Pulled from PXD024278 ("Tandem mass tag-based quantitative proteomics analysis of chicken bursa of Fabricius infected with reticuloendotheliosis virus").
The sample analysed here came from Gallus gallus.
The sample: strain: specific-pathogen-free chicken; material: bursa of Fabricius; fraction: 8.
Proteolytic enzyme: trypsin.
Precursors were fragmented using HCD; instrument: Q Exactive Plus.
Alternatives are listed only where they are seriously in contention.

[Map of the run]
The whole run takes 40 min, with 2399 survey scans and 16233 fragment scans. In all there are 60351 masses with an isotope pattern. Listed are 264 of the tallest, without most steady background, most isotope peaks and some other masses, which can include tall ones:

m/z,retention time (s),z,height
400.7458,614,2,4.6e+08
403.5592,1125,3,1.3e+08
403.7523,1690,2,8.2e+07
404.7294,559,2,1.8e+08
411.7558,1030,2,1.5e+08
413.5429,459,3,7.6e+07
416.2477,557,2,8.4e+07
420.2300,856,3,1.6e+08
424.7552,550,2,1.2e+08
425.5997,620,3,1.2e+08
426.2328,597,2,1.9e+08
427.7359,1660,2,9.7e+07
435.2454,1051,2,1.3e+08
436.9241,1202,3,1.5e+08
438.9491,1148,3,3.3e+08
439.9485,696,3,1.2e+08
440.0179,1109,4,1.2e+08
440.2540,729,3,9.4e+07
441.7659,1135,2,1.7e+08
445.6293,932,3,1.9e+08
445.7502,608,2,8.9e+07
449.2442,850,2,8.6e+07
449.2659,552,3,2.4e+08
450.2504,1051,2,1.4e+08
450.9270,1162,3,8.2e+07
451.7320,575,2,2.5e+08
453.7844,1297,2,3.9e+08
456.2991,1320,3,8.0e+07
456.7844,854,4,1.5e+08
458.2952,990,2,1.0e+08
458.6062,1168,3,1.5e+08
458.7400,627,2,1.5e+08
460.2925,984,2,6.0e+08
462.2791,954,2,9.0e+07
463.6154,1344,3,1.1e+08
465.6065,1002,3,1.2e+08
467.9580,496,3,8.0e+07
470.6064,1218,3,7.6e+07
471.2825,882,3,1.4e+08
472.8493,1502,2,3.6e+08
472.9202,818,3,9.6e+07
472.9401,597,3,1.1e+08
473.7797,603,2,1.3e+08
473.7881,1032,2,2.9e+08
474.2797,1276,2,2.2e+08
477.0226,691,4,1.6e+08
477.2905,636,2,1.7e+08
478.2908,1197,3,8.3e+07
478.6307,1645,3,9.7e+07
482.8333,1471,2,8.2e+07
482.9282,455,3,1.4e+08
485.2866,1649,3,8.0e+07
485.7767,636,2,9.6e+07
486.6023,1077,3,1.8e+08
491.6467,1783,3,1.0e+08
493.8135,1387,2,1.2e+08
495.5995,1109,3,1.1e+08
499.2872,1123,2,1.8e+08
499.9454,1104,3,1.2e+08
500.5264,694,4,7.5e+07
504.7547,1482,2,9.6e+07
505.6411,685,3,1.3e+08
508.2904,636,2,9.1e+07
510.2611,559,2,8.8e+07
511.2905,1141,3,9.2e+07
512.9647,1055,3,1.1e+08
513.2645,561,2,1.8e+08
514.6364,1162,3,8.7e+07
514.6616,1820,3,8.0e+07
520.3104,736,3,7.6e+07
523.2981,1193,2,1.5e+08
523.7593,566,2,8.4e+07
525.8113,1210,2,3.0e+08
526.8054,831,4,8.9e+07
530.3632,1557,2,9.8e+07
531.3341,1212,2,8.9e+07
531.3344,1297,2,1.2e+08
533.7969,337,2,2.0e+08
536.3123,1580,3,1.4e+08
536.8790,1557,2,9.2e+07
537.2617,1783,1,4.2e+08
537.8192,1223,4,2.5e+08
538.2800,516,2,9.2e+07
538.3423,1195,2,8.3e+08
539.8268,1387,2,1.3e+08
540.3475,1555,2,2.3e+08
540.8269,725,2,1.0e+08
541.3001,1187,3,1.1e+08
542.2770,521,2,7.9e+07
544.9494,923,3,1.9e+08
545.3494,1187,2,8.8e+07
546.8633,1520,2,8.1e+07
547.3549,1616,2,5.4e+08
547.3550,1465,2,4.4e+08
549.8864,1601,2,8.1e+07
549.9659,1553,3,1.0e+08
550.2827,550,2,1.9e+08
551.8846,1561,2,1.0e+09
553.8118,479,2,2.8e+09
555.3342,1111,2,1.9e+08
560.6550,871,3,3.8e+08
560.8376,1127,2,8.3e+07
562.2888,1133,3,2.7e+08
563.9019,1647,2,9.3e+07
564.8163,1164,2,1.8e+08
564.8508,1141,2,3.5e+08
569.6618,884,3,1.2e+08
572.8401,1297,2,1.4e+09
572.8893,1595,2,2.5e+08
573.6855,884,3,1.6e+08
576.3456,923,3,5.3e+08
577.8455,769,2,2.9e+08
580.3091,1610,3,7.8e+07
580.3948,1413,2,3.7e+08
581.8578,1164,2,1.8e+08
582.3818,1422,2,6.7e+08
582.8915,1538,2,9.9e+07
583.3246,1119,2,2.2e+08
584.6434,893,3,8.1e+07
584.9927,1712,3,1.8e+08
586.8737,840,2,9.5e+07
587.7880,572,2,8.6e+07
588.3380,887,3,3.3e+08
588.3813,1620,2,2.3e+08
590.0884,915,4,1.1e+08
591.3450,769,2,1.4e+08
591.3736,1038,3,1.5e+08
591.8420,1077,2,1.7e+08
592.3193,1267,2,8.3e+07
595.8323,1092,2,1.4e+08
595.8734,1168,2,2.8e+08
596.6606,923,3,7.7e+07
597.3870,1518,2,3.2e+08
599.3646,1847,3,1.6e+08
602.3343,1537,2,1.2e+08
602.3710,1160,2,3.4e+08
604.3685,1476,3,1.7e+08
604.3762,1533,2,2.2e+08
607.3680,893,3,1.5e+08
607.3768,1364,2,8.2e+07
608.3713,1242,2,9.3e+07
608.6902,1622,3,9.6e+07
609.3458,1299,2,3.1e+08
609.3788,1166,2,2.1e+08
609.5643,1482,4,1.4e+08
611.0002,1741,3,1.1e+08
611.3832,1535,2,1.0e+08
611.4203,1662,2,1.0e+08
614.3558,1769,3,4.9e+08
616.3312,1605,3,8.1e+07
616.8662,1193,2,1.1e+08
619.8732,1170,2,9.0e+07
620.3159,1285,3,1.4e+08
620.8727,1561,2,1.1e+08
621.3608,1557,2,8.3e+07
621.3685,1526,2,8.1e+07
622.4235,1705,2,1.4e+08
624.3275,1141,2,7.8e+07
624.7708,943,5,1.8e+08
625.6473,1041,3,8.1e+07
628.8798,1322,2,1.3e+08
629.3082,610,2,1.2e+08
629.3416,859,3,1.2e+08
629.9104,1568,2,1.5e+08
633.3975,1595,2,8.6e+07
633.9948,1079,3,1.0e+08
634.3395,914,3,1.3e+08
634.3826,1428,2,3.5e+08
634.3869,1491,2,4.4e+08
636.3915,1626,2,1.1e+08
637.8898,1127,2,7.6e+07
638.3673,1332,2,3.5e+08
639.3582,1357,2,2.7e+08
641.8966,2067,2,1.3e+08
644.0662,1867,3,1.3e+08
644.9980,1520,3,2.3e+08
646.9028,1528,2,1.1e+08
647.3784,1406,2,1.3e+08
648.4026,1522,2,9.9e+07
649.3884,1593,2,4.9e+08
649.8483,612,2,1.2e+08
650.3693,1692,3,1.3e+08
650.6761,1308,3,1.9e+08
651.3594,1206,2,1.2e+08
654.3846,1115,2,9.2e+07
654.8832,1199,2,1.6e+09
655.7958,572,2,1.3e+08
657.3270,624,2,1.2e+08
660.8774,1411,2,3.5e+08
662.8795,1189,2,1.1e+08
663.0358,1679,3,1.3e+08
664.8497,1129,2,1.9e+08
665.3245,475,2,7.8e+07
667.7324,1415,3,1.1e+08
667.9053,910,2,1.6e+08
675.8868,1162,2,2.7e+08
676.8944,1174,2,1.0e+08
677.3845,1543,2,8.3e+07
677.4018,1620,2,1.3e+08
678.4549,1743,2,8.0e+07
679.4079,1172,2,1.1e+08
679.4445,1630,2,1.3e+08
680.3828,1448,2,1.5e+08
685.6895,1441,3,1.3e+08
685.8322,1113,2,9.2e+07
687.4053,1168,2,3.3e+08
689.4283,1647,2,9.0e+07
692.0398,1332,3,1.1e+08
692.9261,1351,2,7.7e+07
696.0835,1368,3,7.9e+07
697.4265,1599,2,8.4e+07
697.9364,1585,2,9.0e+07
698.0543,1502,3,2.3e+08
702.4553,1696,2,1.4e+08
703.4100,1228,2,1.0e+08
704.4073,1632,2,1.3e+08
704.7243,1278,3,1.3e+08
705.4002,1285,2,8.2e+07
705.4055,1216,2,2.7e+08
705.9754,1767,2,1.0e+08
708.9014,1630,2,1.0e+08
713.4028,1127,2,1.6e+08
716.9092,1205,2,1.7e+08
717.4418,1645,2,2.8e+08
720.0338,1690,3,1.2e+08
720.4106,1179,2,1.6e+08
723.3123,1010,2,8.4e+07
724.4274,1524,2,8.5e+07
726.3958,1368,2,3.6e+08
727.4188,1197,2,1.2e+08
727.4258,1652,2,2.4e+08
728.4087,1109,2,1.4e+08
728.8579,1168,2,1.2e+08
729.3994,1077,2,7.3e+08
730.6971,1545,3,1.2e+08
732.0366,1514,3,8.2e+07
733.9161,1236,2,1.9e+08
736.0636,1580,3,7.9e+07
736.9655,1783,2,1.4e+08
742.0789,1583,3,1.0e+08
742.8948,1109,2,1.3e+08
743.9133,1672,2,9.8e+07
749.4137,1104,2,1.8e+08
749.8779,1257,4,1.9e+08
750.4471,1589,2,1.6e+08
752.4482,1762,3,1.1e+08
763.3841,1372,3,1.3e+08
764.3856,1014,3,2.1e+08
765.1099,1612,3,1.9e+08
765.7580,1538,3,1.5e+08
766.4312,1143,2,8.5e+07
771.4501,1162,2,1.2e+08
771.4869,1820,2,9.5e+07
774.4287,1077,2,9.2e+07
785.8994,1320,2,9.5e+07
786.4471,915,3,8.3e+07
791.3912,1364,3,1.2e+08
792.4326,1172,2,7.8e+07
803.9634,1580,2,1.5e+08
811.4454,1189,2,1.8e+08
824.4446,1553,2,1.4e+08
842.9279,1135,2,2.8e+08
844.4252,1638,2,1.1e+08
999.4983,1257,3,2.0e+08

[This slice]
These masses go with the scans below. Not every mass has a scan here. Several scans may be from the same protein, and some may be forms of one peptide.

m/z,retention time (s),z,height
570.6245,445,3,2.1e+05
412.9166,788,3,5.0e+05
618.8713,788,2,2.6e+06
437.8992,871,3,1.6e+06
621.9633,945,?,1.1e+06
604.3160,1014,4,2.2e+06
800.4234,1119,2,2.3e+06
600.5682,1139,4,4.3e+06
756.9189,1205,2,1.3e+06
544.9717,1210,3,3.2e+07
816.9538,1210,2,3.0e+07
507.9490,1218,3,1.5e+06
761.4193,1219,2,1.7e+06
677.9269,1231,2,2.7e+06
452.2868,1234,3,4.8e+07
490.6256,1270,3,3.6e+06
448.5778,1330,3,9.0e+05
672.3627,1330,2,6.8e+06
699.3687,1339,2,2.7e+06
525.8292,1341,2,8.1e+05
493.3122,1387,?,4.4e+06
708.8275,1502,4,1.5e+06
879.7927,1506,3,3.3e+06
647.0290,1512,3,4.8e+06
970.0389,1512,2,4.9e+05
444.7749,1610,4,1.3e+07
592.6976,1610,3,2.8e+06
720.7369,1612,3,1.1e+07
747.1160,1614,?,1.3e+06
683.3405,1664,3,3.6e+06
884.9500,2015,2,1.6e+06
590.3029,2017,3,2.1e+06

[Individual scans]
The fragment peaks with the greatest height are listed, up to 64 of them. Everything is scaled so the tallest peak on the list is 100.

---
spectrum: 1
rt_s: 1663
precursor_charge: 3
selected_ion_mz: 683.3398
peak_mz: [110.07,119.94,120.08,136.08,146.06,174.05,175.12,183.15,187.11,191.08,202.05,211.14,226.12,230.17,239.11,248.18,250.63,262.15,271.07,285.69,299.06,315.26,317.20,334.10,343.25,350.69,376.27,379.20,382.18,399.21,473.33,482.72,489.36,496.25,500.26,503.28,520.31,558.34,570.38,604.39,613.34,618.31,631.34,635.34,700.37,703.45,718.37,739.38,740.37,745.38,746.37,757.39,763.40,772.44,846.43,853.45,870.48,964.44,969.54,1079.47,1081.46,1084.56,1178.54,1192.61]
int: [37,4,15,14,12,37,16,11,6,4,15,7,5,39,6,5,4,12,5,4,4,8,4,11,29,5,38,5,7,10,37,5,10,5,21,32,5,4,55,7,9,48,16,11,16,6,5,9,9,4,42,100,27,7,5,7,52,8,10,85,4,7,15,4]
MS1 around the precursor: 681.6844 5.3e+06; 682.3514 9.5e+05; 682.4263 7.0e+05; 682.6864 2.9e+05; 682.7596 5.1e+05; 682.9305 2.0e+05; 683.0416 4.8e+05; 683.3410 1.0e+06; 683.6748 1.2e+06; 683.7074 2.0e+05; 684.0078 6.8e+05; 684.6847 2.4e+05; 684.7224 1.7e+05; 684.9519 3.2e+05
Peaks accounted for:
175.12	y1
262.15	y2
399.21	y3
500.26	y4
250.63	y4++
613.34	y5
700.37	y6
350.69	y6++
757.39	y7
379.20	y7++
870.48	y8
969.54	y9
1084.56	y10
343.25	b1
503.28	b2
618.31	b3
746.37	b4
964.44	b5
1079.47	b6
1178.54	b7
382.18	y3-NH3
739.38	y7-H2O
740.37	y7-NH3
853.45	y8-NH3
315.26	a1
718.37	a4
239.11	internal-TH
334.10	internal-W[+31.9898]D
110.07	immonium H
230.17	cleaved tag
Top hit: [+229.1629]-IC[+57.0215]DQW[+31.9898]DVLGSLTHSR 90%
From: Alpha-actinin-4 (ACTN4, Q90734)

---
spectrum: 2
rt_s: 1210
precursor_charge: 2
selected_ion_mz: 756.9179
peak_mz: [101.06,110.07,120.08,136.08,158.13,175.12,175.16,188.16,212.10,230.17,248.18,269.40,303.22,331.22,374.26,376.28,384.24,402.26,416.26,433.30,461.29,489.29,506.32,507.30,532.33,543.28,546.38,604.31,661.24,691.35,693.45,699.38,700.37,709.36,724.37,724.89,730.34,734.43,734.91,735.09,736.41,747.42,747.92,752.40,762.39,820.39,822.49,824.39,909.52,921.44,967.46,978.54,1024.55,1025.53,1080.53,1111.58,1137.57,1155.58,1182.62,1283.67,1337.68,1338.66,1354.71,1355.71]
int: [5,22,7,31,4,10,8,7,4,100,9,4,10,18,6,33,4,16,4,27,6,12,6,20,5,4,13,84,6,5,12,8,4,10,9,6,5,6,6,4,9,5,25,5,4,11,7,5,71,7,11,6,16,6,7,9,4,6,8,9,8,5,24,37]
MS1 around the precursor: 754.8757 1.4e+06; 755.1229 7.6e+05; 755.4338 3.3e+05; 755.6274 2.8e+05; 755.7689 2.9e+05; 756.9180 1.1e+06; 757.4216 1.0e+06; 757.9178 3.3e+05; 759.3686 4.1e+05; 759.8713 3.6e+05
Peaks accounted for:
376.28	y1
433.30	y2
546.38	y3
693.45	y4
822.49	y5
909.52	y6
1024.55	y7
1111.58	y8
1182.62	y9
331.22	b1
402.26	b2
489.29	b3
604.31	b4
691.35	b5
820.39	b6
967.46	b7
1080.53	b8
1137.57	b9
384.24	b2-H2O
303.22	a1
374.26	a2
461.29	a3
747.92	p-H2O++
120.08	immonium F
230.17	cleaved tag
Top hit: [+229.1629]-TASN[+0.9840]SEFLGK[+229.1629] 99%
From: Eukaryotic translation initiation factor 4 gamma 2 (NAT1, Q5KTT9)

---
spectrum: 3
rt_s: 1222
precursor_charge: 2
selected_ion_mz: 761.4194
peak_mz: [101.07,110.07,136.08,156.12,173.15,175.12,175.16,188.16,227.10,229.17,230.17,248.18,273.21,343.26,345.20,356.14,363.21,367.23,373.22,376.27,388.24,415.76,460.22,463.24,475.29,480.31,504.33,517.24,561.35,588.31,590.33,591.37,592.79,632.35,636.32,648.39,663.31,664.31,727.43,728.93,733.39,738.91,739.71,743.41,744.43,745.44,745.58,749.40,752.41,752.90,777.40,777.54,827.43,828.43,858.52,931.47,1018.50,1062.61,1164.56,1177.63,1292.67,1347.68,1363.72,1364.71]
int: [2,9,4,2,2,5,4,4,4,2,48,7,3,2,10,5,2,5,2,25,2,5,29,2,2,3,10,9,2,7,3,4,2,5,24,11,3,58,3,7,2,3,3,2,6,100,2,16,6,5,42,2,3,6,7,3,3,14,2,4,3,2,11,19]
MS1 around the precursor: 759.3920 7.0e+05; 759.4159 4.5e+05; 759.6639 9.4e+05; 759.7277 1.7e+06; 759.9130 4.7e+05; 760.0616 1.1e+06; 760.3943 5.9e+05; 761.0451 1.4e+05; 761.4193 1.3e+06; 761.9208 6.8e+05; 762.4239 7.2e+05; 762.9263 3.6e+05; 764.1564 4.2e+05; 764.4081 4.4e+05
Peaks accounted for:
376.27	y1
504.33	y2
591.37	y3
648.39	y4
745.44	y5
373.22	y5++
858.52	y6
1062.61	y8
1177.63	y9
345.20	b1
460.22	b2
517.24	b3
664.31	b4
777.40	b5
931.47	b7
1018.50	b8
727.43	y5-H2O
636.32	a4
749.40	a5
752.41	p-H2O++
752.90	p-NH3++
101.07	immonium Q
230.17	cleaved tag
Top hit: [+229.1629]-DDGFIPGSQK[+229.1629] 99%
From: non-specific serine/threonine protein kinase (WNK1, A0A8V0YF83)

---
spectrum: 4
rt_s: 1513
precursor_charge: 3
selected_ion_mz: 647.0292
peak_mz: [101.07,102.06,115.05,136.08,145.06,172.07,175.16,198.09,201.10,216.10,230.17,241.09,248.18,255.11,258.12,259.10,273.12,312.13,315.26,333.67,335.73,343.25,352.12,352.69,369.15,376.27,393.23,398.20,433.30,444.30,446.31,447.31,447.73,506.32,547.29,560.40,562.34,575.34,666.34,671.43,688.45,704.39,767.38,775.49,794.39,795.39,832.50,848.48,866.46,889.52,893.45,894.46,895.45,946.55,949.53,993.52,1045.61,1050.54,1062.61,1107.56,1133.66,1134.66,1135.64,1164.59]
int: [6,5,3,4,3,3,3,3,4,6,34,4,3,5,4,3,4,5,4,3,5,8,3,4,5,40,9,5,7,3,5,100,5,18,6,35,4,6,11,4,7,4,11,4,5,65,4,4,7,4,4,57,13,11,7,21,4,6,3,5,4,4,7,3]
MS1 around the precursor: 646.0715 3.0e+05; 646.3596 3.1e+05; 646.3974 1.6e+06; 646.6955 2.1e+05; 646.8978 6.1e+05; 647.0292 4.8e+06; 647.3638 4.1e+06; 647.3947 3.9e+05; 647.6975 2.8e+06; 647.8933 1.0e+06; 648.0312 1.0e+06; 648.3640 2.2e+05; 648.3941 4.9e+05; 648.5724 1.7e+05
Peaks accounted for:
376.27	y1
447.31	y2
560.40	y3
688.45	y4
775.49	y5
832.50	y6
889.52	y7
946.55	y8
1045.61	y9
393.23	b1
506.32	b2
666.34	b3
795.39	b4
894.46	b5
993.52	b6
1050.54	b7
1107.56	b8
1164.59	b9
671.43	y4-NH3
866.46	a5
115.05	internal-GG
145.06	internal-GS
172.07	internal-GGG
198.09	internal-SQ-H2O
216.10	internal-SQ
255.11	internal-GSQ-H2O
259.10	internal-GGGS
273.12	internal-GSQ
101.07	immonium Q
102.06	immonium E
136.08	immonium Y
230.17	cleaved tag
Top hit: [+229.1629]-YIC[+57.0215]EVVGGGSQIAK[+229.1629] 99%
From: Junctional adhesion molecule A (A0A8V1AKK7)

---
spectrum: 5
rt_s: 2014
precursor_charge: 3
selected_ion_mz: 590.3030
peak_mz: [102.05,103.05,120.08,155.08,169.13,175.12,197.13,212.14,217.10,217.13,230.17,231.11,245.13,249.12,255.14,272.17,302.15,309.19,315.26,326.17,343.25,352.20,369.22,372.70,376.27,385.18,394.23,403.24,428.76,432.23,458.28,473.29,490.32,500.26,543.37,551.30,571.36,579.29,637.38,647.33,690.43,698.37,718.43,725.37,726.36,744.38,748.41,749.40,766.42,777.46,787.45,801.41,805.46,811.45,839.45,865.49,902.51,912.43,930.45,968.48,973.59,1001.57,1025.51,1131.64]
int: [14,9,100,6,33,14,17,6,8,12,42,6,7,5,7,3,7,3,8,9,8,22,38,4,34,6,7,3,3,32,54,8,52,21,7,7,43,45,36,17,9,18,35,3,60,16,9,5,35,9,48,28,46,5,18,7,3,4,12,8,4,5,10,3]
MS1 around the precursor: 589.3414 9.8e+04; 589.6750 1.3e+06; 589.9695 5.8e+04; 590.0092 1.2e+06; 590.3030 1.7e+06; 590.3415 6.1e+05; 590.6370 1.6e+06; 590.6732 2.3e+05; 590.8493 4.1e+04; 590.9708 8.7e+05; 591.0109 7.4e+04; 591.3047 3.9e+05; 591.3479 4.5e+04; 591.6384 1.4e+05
Peaks accounted for:
175.12	y1
272.17	y2
369.22	y3
500.26	y4
647.33	y5
744.38	y6
372.70	y6++
801.41	y7
930.45	y8
432.23	b2
579.29	b3
726.36	b4
839.45	b5
968.48	b6
1025.51	b7
255.14	y2-NH3
352.20	y3-NH3
912.43	y8-H2O
551.30	a3
698.37	a4
811.45	a5
302.15	internal-GPF
102.05	immonium E
120.08	immonium F
230.17	cleaved tag
Top hit: [+229.1629]-SDFFLEGPFMPPR 99%
From: Eukaryotic translation initiation factor 4 gamma 2 (NAT1, Q5KTT9)

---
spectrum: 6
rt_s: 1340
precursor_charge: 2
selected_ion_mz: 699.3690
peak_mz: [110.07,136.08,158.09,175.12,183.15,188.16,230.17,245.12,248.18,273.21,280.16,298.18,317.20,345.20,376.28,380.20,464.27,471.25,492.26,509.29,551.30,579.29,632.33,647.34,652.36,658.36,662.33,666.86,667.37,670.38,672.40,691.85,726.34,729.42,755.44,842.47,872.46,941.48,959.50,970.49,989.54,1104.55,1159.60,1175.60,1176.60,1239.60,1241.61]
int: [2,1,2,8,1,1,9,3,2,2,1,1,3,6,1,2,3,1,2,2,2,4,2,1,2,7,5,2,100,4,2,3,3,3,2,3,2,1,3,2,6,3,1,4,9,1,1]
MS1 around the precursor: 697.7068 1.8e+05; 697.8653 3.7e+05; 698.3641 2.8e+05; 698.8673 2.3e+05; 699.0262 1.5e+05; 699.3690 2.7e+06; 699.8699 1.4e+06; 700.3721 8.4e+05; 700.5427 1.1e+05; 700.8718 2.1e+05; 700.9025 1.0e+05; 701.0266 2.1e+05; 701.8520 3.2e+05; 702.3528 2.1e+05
Peaks accounted for:
175.12	y1
672.40	y6
345.20	b1
492.26	b2
579.29	b3
726.34	b4
158.09	y1-NH3
245.12	y2-NH3
755.44	y7-CH4SO
842.47	y8-CH4SO
989.54	y9-CH4SO
662.33	b4-CH4SO
959.50	b7-CH4SO
317.20	a1
464.27	a2
551.30	a3
667.37	p-CH4SO++
230.17	cleaved tag
Top hit: [+229.1629]-DFSM[+15.9949]PLSISR 99%
From: PDZ and LIM domain protein 7 (PDLIM7, Q679P3)

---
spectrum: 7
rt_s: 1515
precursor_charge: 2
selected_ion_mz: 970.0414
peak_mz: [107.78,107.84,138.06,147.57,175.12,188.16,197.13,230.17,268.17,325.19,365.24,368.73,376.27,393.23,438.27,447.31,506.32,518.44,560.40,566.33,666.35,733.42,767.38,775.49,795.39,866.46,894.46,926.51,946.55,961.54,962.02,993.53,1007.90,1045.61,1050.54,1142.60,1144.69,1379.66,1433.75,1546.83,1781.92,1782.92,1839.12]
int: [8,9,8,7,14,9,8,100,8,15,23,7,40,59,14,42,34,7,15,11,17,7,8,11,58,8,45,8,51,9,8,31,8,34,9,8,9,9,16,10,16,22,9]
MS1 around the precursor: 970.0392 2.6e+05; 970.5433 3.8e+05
The same neutral mass as scan 4, at another charge and at about the same time. Shared peaks include that scan's b6, b7, y1, y2, y3, y5, y8 and y9.
Peaks accounted for:
376.27	y1
447.31	y2
560.40	y3
775.49	y5
946.55	y8
1045.61	y9
1144.69	y10
1433.75	y12
1546.83	y13
393.23	b1
506.32	b2
666.35	b3
795.39	b4
894.46	b5
993.53	b6
1050.54	b7
1379.66	b11
365.24	a1
866.46	a5
961.54	p-NH3++
230.17	cleaved tag
Top hit: [+229.1629]-YIC[+57.0215]EVVGGGSQIAK[+229.1629] 99%
From: Junctional adhesion molecule A (A0A8V1AKK7)

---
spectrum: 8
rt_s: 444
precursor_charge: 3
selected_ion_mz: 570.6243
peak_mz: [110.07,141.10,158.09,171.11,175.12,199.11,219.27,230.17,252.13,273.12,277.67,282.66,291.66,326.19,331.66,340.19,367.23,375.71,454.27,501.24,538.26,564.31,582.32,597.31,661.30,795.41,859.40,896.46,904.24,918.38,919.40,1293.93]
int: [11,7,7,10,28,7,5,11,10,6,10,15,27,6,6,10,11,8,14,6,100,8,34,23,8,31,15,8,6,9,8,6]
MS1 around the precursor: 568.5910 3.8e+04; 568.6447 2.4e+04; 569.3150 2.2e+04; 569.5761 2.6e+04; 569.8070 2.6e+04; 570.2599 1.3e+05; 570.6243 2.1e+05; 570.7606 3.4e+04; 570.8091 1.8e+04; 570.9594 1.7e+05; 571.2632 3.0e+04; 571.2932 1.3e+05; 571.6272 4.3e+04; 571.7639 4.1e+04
Peaks accounted for:
175.12	y1
661.30	y5
859.40	y7
367.23	b1
454.27	b2
582.32	b3
291.66	b3++
340.19	b4++
375.71	b5++
158.09	y1-NH3
597.31	y5-CH4SO
795.41	y7-CH4SO
896.46	y8-CH4SO
564.31	b3-H2O
282.66	b3-H2O++
171.11	internal-TP-CO
199.11	internal-TP
110.07	immonium H
230.17	cleaved tag
Top hit: [+229.1629]-HSQPATPTPM[+15.9949]QNR 99%
From: PDZ and LIM domain protein 7 (PDLIM7, Q679P3)

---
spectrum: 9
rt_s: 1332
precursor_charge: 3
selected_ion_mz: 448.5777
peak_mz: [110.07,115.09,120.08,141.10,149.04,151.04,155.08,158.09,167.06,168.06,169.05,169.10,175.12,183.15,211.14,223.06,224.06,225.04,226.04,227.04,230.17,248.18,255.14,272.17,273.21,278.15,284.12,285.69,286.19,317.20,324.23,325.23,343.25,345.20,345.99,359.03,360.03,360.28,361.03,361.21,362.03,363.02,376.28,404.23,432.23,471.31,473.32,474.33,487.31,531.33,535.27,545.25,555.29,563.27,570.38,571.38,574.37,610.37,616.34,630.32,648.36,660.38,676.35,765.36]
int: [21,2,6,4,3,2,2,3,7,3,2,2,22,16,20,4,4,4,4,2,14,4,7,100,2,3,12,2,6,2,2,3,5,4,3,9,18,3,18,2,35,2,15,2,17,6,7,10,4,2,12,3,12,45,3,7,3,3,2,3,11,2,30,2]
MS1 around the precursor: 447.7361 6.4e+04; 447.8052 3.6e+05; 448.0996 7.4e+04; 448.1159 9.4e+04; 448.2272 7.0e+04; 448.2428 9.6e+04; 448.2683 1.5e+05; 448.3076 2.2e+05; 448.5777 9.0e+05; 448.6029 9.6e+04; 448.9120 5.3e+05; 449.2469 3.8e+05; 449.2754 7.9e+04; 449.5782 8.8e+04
Peaks accounted for:
175.12	y1
272.17	y2
555.29	y5
278.15	y5++
345.20	b1
432.23	b2
563.27	b3
676.35	b4
158.09	y1-NH3
255.14	y2-NH3
317.20	a1
404.23	a2
535.27	a3
648.36	a4
141.10	internal-PA-CO
169.10	internal-PA
183.15	internal-IP-CO
211.14	internal-IP
284.12	internal-PAD
324.23	internal-LIP
230.17	cleaved tag
Top hit: [+229.1629]-DSMLIPADPR 99%
From: Junctional adhesion molecule A (A0A8V1AKK7)

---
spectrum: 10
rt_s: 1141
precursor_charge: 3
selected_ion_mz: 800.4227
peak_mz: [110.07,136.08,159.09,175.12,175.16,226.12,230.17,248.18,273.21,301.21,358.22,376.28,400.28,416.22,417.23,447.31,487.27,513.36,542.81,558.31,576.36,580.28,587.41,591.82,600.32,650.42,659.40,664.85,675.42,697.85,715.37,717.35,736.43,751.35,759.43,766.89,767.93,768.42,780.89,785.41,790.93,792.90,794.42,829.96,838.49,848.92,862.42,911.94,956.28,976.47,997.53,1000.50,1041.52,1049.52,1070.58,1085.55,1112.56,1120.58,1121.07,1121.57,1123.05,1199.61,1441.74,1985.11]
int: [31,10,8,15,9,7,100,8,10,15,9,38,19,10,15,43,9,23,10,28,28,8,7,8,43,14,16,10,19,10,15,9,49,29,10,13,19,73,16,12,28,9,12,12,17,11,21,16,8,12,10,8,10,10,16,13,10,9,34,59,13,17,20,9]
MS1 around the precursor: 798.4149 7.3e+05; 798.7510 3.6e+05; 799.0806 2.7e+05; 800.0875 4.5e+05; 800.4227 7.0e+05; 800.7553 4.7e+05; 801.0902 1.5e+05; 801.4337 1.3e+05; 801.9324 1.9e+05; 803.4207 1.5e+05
Peaks accounted for:
376.28	y1
447.31	y2
576.36	y3
675.42	y4
838.49	y5
1070.58	y7
1199.61	y8
1049.52	y15++
301.21	b1
400.28	b2
513.36	b3
650.42	b4
542.81	b7++
600.32	b8++
664.85	b9++
715.37	b10++
780.89	b11++
862.42	b12++
911.94	b13++
976.47	b14++
591.82	b8-NH3++
273.21	a1
794.42	p-NH3+++
110.07	immonium H
136.08	immonium Y
230.17	cleaved tag
Top hit: [+229.1629]-AVIHYRDDETMYVEAK[+229.1629] picked at isotope +1 99%
From: Arp2/3 complex 34 kDa subunit (ARPC2, A0A8V0Z9S5)

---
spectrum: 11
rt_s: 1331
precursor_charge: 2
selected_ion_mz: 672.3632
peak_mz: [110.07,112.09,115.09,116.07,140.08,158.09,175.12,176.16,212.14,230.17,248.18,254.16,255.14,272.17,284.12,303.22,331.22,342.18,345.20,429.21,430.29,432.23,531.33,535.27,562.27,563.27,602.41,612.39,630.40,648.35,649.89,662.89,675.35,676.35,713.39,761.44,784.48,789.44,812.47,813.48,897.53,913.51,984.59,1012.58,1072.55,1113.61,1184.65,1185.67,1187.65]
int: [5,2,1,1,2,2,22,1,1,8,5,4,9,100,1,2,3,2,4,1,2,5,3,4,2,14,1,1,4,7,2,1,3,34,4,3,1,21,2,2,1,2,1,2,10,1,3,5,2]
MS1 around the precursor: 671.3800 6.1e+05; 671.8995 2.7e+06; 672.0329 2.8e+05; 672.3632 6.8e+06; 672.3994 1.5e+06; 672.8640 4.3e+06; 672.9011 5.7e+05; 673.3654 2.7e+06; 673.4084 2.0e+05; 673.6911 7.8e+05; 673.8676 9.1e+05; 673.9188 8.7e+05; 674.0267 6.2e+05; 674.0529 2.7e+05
The same neutral mass as scan 9, at another charge and at about the same time. Recurring here: that scan's b1, b2, b3, b4, y1 and y2.
Peaks accounted for:
175.12	y1
272.17	y2
345.20	b1
432.23	b2
563.27	b3
676.35	b4
789.44	b5
1072.55	b8
158.09	y1-NH3
254.16	y2-H2O
255.14	y2-NH3
535.27	a3
648.35	a4
761.44	a5
284.12	internal-PAD
112.09	immonium R-NH3
230.17	cleaved tag
Top hit: [+229.1629]-DSMLIPADPR 99%
From: Junctional adhesion molecule A (A0A8V1AKK7)
Probably mixed in: [+229.1629]-TVTVPGLSPSR, 2+, precursor 671.90. Ions: b2 430.29, b3 531.33, b4 630.40, y7 713.39, b6 784.48, y9 913.51, b8 984.59

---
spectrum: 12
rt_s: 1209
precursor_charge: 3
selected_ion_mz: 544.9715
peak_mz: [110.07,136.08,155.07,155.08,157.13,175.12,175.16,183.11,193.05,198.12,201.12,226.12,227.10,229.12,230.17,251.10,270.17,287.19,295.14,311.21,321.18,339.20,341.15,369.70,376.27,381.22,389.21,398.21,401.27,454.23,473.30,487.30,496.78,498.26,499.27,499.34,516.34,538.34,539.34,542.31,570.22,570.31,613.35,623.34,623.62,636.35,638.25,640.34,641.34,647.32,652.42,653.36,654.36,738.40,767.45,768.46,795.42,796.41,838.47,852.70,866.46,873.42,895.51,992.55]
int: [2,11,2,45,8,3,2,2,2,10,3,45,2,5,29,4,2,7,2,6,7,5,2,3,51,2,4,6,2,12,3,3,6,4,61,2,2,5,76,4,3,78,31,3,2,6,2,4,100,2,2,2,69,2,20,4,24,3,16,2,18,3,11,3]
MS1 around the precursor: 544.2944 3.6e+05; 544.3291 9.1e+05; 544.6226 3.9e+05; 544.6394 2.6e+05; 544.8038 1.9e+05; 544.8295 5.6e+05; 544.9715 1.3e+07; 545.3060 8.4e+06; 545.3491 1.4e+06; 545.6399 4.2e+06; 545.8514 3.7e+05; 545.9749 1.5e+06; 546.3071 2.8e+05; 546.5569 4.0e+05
Peaks accounted for:
376.27	y1
539.34	y2
270.17	y2++
654.36	y3
767.45	y4
895.51	y6
496.78	y7++
287.19	b1
499.27	b3
570.31	b4
641.34	b5
738.40	b6
795.42	b7
866.46	b8
636.35	y3-H2O
623.34	b5-H2O
542.31	a4
613.35	a5
155.08	internal-PG
201.12	internal-LD-CO
226.12	internal-APG
229.12	internal-LD
339.20	internal-PGAL
454.23	internal-PGALD
136.08	immonium Y
230.17	cleaved tag
Top hit: [+229.1629]-GPDAAPGALDYK[+229.1629] 99%
From: Alpha-actinin-4 (ACTN4, Q90734)

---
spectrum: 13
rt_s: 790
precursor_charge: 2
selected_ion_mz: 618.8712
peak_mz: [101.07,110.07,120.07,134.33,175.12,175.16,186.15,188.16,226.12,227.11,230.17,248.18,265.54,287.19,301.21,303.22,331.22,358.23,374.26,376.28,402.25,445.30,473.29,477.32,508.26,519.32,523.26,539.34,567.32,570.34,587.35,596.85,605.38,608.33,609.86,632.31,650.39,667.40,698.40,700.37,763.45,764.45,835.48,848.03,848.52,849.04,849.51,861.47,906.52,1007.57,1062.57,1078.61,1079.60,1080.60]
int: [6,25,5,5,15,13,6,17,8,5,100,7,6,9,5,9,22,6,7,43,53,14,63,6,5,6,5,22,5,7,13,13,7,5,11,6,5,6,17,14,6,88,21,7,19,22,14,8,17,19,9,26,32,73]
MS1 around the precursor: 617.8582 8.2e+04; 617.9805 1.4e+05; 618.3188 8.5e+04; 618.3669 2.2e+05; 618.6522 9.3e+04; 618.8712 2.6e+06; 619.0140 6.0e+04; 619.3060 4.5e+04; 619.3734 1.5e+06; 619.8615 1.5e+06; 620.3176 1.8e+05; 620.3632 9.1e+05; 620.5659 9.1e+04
Peaks accounted for:
376.28	y1
539.34	y2
667.40	y3
764.45	y4
835.48	y5
906.52	y6
331.22	b1
402.25	b2
473.29	b3
570.34	b4
698.40	b5
861.47	b6
303.22	a1
374.26	a2
445.30	a3
609.86	p-H2O++
226.12	internal-PQ
101.07	immonium Q
230.17	cleaved tag
Top hit: [+229.1629]-TAAPQYK[+229.1629] 99%
From: N-acetylglucosamine-6-sulfatase (GNS, F1NI04)

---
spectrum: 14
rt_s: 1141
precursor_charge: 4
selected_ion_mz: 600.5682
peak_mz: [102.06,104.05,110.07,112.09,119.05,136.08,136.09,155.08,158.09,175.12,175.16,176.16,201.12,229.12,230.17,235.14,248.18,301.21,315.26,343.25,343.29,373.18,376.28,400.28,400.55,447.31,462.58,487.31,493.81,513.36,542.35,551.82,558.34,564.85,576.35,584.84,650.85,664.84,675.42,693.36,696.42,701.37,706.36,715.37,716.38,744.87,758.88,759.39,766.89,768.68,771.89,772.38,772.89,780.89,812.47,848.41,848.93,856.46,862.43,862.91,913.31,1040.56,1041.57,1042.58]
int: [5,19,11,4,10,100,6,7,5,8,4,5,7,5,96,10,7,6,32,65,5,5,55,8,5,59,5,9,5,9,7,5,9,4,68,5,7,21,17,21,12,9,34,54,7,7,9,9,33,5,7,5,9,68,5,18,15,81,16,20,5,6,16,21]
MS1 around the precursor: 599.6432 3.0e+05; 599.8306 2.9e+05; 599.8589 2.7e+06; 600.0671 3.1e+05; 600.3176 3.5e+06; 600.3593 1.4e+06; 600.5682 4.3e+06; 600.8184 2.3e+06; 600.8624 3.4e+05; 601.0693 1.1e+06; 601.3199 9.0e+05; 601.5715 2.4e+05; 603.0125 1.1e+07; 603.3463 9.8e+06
Peaks accounted for:
376.28	y1
447.31	y2
576.35	y3
675.42	y4
301.21	b1
400.28	b2
513.36	b3
400.55	b8+++
664.84	b9++
715.37	b10++
780.89	b11++
862.43	b12++
558.34	y3-H2O
706.36	b10-H2O++
771.89	b11-H2O++
772.38	b11-NH3++
201.12	internal-VE-CO
229.12	internal-VE
102.06	immonium E
104.05	immonium M
110.07	immonium H
112.09	immonium R-NH3
136.08	immonium Y
230.17	cleaved tag
Top hit: [+229.1629]-AVIHYRDDETMYVEAK[+229.1629] picked at isotope +1 99%
From: Arp2/3 complex 34 kDa subunit (ARPC2, A0A8V0Z9S5)

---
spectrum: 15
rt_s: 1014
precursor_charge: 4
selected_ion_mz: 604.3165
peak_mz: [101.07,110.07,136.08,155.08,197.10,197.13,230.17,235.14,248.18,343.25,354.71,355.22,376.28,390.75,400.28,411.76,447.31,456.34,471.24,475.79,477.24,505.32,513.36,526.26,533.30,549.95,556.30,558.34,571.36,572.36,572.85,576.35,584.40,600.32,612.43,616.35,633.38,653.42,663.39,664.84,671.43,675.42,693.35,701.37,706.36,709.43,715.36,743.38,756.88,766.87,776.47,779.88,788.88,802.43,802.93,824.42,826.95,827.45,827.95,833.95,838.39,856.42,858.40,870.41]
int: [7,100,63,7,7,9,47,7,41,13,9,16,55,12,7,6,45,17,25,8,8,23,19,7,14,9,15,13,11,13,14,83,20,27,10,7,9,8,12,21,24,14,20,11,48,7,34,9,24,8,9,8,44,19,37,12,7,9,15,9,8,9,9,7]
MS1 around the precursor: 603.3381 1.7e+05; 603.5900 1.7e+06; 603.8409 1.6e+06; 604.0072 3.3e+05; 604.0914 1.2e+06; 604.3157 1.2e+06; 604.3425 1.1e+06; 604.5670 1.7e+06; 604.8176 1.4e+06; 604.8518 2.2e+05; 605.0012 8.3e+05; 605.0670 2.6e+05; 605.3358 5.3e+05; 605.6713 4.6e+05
Peaks accounted for:
376.28	y1
447.31	y2
576.35	y3
675.42	y4
400.28	b2
513.36	b3
600.32	b8++
664.84	b9++
715.36	b10++
477.24	b10+++
788.88	b11++
526.26	b11+++
870.41	b12++
558.34	y3-H2O
706.36	b10-H2O++
779.88	b11-H2O++
110.07	immonium H
136.08	immonium Y
230.17	cleaved tag
Top hit: [+229.1629]-AVIHYRDDETM[+15.9949]YVEAK[+229.1629] 99%
From: Arp2/3 complex 34 kDa subunit (ARPC2, A0A8V0Z9S5)

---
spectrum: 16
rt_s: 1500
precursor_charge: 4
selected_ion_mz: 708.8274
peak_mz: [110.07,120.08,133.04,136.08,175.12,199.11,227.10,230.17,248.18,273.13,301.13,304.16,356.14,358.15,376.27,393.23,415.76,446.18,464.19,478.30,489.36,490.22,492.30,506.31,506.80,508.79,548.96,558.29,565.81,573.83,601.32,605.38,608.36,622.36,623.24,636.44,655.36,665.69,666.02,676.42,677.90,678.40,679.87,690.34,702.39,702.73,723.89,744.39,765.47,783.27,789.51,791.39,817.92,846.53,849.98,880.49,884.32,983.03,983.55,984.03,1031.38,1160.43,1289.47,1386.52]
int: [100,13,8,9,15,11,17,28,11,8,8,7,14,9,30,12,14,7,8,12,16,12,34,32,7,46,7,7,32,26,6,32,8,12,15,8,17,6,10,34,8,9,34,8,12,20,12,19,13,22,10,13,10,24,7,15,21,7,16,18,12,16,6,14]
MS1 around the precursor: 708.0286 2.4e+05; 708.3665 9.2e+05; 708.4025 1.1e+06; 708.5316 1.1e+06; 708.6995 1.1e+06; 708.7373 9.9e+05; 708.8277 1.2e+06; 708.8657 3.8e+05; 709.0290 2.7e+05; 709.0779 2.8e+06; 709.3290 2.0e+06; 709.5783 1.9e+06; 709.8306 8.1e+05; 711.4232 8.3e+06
Peaks accounted for:
175.12	y1
623.24	y4
783.27	y5
884.32	y6
1031.38	y7
1160.43	y8
1289.47	y9
1386.52	y10
393.23	b1
506.31	b2
605.38	b3
676.42	b4
789.51	b5
846.53	b6
492.30	b7++
573.83	b8++
655.36	b9++
723.89	b10++
558.29	b12+++
446.18	y3-NH3
199.11	internal-PE-CO
227.10	internal-PE
273.13	internal-HY-CO
301.13	internal-HY
356.14	internal-PEE
358.15	internal-GHY
464.19	internal-HYY
110.07	immonium H
120.08	immonium F
133.04	immonium C(cam)
136.08	immonium Y
230.17	cleaved tag
Top hit: [+229.1629]-YLVALGHYYHPEEFTC[+57.0215]C[+57.0215]QC[+57.0215]R 99%
From: PDZ and LIM domain protein 7 (PDLIM7, Q679P3)

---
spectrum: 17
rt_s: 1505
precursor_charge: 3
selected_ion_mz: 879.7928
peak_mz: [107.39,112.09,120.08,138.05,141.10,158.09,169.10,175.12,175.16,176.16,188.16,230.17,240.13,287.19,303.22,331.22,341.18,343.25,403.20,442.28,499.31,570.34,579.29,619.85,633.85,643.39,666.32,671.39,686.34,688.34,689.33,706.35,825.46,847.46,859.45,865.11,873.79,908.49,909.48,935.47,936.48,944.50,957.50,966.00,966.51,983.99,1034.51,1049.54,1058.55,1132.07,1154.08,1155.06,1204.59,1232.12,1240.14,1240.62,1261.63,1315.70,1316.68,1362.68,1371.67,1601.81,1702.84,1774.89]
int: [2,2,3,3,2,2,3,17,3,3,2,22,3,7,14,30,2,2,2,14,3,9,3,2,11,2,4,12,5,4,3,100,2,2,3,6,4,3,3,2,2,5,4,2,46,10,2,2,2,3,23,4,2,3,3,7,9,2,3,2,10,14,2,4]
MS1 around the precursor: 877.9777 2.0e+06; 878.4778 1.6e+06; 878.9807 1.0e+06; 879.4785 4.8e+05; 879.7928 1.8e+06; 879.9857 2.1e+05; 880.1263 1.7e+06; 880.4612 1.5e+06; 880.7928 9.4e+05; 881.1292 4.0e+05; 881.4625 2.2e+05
Peaks accounted for:
175.12	y1
706.35	y6
1371.67	y12
686.34	y12++
935.47	y17++
983.99	y18++
1034.51	y19++
1154.08	y22++
331.22	b1
499.31	b3
570.34	b4
671.39	b5
825.46	b7
633.85	b11++
966.51	b17++
1058.55	b19++
1232.12	b22++
158.09	y1-NH3
688.34	y6-H2O
689.33	y6-NH3
957.50	b17-H2O++
1049.54	b19-H2O++
303.22	a1
643.39	a5
873.79	p-H2O+++
141.10	internal-PA-CO
169.10	internal-PA
240.13	internal-PAA
341.18	internal-PAAT
403.20	internal-PSFA
666.32	internal-PPWAVD
112.09	immonium R-NH3
120.08	immonium F
230.17	cleaved tag
Top hit: [+229.1629]-TPAATPGPTSRPPWAVDPSFAER 99%
From: PDZ and LIM domain protein 7 (PDLIM7, Q679P3)

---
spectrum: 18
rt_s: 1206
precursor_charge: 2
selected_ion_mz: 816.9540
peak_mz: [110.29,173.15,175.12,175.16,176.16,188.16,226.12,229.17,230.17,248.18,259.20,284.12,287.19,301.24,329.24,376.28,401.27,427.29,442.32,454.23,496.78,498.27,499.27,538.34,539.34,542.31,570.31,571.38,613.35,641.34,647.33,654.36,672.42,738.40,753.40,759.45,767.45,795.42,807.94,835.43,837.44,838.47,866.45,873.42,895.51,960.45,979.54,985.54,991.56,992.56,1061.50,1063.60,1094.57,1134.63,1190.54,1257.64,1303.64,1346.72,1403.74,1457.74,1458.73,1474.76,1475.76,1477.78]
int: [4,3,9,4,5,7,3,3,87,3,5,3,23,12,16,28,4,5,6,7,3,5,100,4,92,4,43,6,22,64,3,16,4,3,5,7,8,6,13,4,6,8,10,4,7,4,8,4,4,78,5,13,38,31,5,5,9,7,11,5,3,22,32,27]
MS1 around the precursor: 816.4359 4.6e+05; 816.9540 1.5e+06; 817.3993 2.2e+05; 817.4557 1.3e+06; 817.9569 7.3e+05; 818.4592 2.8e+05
Same neutral mass as scan 12, in a different charge state and at about the same time. Shared peaks include that scan's b7, b8, y1, y2, y3, y4, y6 and y7++.
Peaks accounted for:
376.28	y1
539.34	y2
654.36	y3
767.45	y4
895.51	y6
992.56	y7
496.78	y7++
1063.60	y8
1134.63	y9
1346.72	y11
287.19	b1
499.27	b3
570.31	b4
641.34	b5
738.40	b6
795.42	b7
866.45	b8
979.54	b9
1094.57	b10
259.20	a1
542.31	a4
613.35	a5
807.94	p-H2O++
226.12	internal-APG
284.12	internal-PDA
454.23	internal-PGALD
230.17	cleaved tag
Top hit: [+229.1629]-GPDAAPGALDYK[+229.1629] 99%
From: Alpha-actinin-4 (ACTN4, Q90734)

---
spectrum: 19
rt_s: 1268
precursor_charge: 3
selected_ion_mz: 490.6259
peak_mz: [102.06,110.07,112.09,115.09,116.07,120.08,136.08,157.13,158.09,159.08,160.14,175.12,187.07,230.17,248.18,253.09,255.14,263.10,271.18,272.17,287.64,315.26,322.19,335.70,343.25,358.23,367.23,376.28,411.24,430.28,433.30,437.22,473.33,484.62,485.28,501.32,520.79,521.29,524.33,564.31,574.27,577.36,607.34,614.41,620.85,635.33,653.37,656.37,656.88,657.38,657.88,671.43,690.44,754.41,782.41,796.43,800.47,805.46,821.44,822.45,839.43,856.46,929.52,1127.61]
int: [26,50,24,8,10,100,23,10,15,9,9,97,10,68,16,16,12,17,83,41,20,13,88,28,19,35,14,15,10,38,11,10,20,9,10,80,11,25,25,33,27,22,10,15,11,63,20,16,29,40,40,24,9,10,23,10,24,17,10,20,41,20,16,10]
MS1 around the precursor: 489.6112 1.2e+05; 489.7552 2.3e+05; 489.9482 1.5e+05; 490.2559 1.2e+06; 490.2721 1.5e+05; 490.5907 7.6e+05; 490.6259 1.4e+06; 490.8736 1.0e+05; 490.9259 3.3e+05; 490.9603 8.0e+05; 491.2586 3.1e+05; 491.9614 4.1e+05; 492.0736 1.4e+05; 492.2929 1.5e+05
Peaks accounted for:
175.12	y1
272.17	y2
271.18	y4++
335.70	y5++
856.46	y7
485.28	y8++
520.79	y9++
1127.61	y10
564.31	y10++
343.25	b1
430.28	b2
501.32	b3
614.41	b4
671.43	b5
800.47	b6
929.52	b7
158.09	y1-NH3
255.14	y2-NH3
411.24	y3-NH3
524.33	y4-NH3
653.37	y5-NH3
782.41	y6-NH3
839.43	y7-NH3
315.26	a1
473.33	a3
484.62	p-H2O+++
159.08	internal-SA
187.07	internal-GE
102.06	immonium E
112.09	immonium R-NH3
230.17	cleaved tag
Top hit: [+229.1629]-ISAIGEELRPR 99%
From: Huntingtin-interacting protein 1 (HIP1, A0A8V1AKR3)

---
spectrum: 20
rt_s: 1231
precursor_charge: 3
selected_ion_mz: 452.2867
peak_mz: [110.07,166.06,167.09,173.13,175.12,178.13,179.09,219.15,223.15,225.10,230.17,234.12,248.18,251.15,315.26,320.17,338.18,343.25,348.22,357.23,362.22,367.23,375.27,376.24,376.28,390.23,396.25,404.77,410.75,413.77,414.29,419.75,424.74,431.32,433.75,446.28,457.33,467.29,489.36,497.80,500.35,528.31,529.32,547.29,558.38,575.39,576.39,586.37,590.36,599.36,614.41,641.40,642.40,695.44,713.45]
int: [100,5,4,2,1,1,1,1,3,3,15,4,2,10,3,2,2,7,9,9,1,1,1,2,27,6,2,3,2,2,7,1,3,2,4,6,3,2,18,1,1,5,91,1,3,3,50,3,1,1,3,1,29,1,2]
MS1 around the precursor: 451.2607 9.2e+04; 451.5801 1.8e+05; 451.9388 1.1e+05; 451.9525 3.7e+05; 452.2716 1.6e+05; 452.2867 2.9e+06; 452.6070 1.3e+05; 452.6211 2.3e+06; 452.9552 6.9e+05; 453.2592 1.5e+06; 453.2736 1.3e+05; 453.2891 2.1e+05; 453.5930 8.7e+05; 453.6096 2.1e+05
Peaks accounted for:
376.28	y1
489.36	y2
576.39	y3
713.45	y4
357.23	y4++
413.77	y5++
343.25	b1
414.29	b2
529.32	b3
642.40	b4
390.23	b5++
433.75	b6++
558.38	y3-H2O
695.44	y4-H2O
348.22	y4-H2O++
404.77	y5-H2O++
497.80	y7-H2O++
424.74	b6-H2O++
315.26	a1
614.41	a4
446.28	p-H2O+++
223.15	internal-LH-CO
225.10	internal-HS
251.15	internal-LH
320.17	internal-LHS-H2O
338.18	internal-LHS
110.07	immonium H
230.17	cleaved tag
Top hit: [+229.1629]-IADLHSIK[+229.1629] 99%
From: Alpha-actinin-4 (ACTN4, Q90734)

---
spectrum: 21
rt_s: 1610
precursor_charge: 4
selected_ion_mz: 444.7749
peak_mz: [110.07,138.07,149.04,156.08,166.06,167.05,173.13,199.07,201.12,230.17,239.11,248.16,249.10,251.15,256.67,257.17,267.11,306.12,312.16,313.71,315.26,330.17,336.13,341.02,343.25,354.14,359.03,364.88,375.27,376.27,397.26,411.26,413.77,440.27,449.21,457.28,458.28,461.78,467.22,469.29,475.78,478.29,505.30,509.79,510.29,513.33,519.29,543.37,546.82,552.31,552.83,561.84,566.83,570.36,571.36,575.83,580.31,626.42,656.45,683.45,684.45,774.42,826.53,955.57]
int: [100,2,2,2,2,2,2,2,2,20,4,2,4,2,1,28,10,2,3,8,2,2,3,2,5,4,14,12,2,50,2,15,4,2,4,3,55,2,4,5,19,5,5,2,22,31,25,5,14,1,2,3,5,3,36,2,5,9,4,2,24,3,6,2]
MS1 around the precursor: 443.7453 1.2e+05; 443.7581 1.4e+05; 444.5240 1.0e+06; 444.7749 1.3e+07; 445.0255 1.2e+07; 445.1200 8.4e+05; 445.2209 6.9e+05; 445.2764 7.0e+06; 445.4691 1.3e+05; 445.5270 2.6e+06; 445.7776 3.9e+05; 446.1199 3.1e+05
Peaks accounted for:
376.27	y1
513.33	y2
257.17	y2++
626.42	y3
313.71	y3++
826.53	y5
413.77	y5++
478.29	y6++
546.82	y7++
364.88	y7+++
440.27	y9+++
343.25	b1
458.28	b2
571.36	b3
684.45	b4
411.26	b5++
475.78	b6++
519.29	b7++
575.83	b8++
469.29	y6-H2O++
510.29	b7-H2O++
566.83	b8-H2O++
315.26	a1
543.37	a3
656.45	a4
173.13	internal-SI-CO
201.12	internal-SI
239.11	internal-HE-CO
249.10	internal-HE-H2O
251.15	internal-IH
267.11	internal-HE
312.16	internal-ESI-H2O
330.17	internal-ESI
336.13	internal-HES-H2O
354.14	internal-HES
467.22	internal-IHES
110.07	immonium H
230.17	cleaved tag
Top hit: [+229.1629]-LDLIHESILHK[+229.1629] 99%
From: Eukaryotic translation initiation factor 4 gamma 2 (NAT1, Q5KTT9)

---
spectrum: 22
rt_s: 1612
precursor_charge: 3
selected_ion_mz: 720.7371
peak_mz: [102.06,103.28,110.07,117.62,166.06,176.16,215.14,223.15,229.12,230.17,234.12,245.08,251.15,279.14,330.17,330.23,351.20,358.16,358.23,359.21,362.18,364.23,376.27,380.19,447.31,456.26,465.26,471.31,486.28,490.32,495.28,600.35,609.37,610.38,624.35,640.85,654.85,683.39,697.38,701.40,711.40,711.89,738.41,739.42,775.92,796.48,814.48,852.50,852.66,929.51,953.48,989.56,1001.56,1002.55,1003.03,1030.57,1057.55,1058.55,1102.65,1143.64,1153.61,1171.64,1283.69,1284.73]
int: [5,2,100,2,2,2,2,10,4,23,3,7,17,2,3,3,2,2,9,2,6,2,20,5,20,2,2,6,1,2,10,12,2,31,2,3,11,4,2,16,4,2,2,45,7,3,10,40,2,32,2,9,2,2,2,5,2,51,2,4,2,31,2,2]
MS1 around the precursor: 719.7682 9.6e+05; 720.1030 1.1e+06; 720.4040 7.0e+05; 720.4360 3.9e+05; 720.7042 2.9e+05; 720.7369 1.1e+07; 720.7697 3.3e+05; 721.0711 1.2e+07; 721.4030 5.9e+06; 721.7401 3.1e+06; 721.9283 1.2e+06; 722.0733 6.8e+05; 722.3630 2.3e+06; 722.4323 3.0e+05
Peaks accounted for:
376.27	y1
447.31	y2
610.38	y3
739.42	y4
852.50	y5
989.56	y6
495.28	y6++
1102.65	y7
358.23	b1
471.31	b2
600.35	b3
701.40	b4
814.48	b5
929.51	b6
1058.55	b7
1171.64	b8
654.85	b9++
711.40	b10++
775.92	b11++
486.28	y6-H2O++
683.39	b4-H2O
796.48	b5-H2O
330.23	a1
1030.57	a7
1143.64	a8
215.14	internal-TI
223.15	internal-LH-CO
229.12	internal-ID
245.08	internal-DE
251.15	internal-LH
330.17	internal-TID
358.16	internal-IDE
362.18	internal-ELH-H2O
364.23	internal-LHL
380.19	internal-ELH
102.06	immonium E
110.07	immonium H
230.17	cleaved tag
Top hit: [+229.1629]-QLETIDELHLEYAK[+229.1629] 99%
From: Alpha-actinin-4 (ACTN4, Q90734)

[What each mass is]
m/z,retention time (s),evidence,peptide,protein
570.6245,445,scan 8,[+229.1629]-HSQPATPTPM[+15.9949]QNR,PDLIM7
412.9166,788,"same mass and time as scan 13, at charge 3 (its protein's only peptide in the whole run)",[+229.1629]-TAAPQYK[+229.1629],GNS (rests on one peptide)
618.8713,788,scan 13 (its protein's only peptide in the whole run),[+229.1629]-TAAPQYK[+229.1629],GNS (rests on one peptide)
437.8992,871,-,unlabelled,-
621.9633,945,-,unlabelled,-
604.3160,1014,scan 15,[+229.1629]-AVIHYRDDETM[+15.9949]YVEAK[+229.1629],ARPC2
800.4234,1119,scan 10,[+229.1629]-AVIHYRDDETMYVEAK[+229.1629] picked at isotope +1,ARPC2
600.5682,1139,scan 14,[+229.1629]-AVIHYRDDETMYVEAK[+229.1629] picked at isotope +1,ARPC2
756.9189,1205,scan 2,[+229.1629]-TASN[+0.9840]SEFLGK[+229.1629],NAT1
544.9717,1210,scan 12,[+229.1629]-GPDAAPGALDYK[+229.1629],ACTN4
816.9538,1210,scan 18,[+229.1629]-GPDAAPGALDYK[+229.1629],ACTN4
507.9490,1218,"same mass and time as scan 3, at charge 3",[+229.1629]-DDGFIPGSQK[+229.1629],WNK1
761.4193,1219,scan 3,[+229.1629]-DDGFIPGSQK[+229.1629],WNK1
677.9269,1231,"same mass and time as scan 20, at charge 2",[+229.1629]-IADLHSIK[+229.1629],ACTN4
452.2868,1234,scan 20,[+229.1629]-IADLHSIK[+229.1629],ACTN4
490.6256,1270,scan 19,[+229.1629]-ISAIGEELRPR,HIP1
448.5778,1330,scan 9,[+229.1629]-DSMLIPADPR,Junctional adhesion molecule A (A0A8V1AKK7)
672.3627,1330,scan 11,[+229.1629]-DSMLIPADPR,Junctional adhesion molecule A (A0A8V1AKK7)
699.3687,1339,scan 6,[+229.1629]-DFSM[+15.9949]PLSISR,PDLIM7
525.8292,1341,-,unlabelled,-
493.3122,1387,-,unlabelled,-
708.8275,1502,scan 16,[+229.1629]-YLVALGHYYHPEEFTC[+57.0215]C[+57.0215]QC[+57.0215]R,PDLIM7
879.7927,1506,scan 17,[+229.1629]-TPAATPGPTSRPPWAVDPSFAER,PDLIM7
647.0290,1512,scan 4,[+229.1629]-YIC[+57.0215]EVVGGGSQIAK[+229.1629],Junctional adhesion molecule A (A0A8V1AKK7)
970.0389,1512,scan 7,[+229.1629]-YIC[+57.0215]EVVGGGSQIAK[+229.1629],Junctional adhesion molecule A (A0A8V1AKK7)
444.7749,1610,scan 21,[+229.1629]-LDLIHESILHK[+229.1629],NAT1
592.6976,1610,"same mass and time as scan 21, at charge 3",[+229.1629]-LDLIHESILHK[+229.1629],NAT1
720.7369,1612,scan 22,[+229.1629]-QLETIDELHLEYAK[+229.1629],ACTN4
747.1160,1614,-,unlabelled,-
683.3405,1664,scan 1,[+229.1629]-IC[+57.0215]DQW[+31.9898]DVLGSLTHSR,ACTN4
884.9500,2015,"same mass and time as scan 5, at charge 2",[+229.1629]-SDFFLEGPFMPPR,NAT1
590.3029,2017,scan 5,[+229.1629]-SDFFLEGPFMPPR,NAT1

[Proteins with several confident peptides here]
- Scans 1, 12, 18, 20 and 22: 4 peptides of Alpha-actinin-4 (ACTN4, Q90734). These scans cover residues 491-505, 515-528, 590-597 and 881-892 of its 904 residues.
- Scans 2, 5 and 21: 3 peptides of Eukaryotic translation initiation factor 4 gamma 2 (NAT1, Q5KTT9). These scans cover residues 32-41, 215-225 and 343-355 of its 864 residues.
- Scans 4, 7, 9 and 11: 2 peptides of Junctional adhesion molecule A (A0A8V1AKK7). These scans cover residues 164-177 and 225-234 of its 338 residues.
- Scans 6, 8, 16 and 17: 4 peptides of PDZ and LIM domain protein 7 (PDLIM7, Q679P3). These scans cover residues 23-32, 174-196, 209-221 and 252-271 of its 416 residues.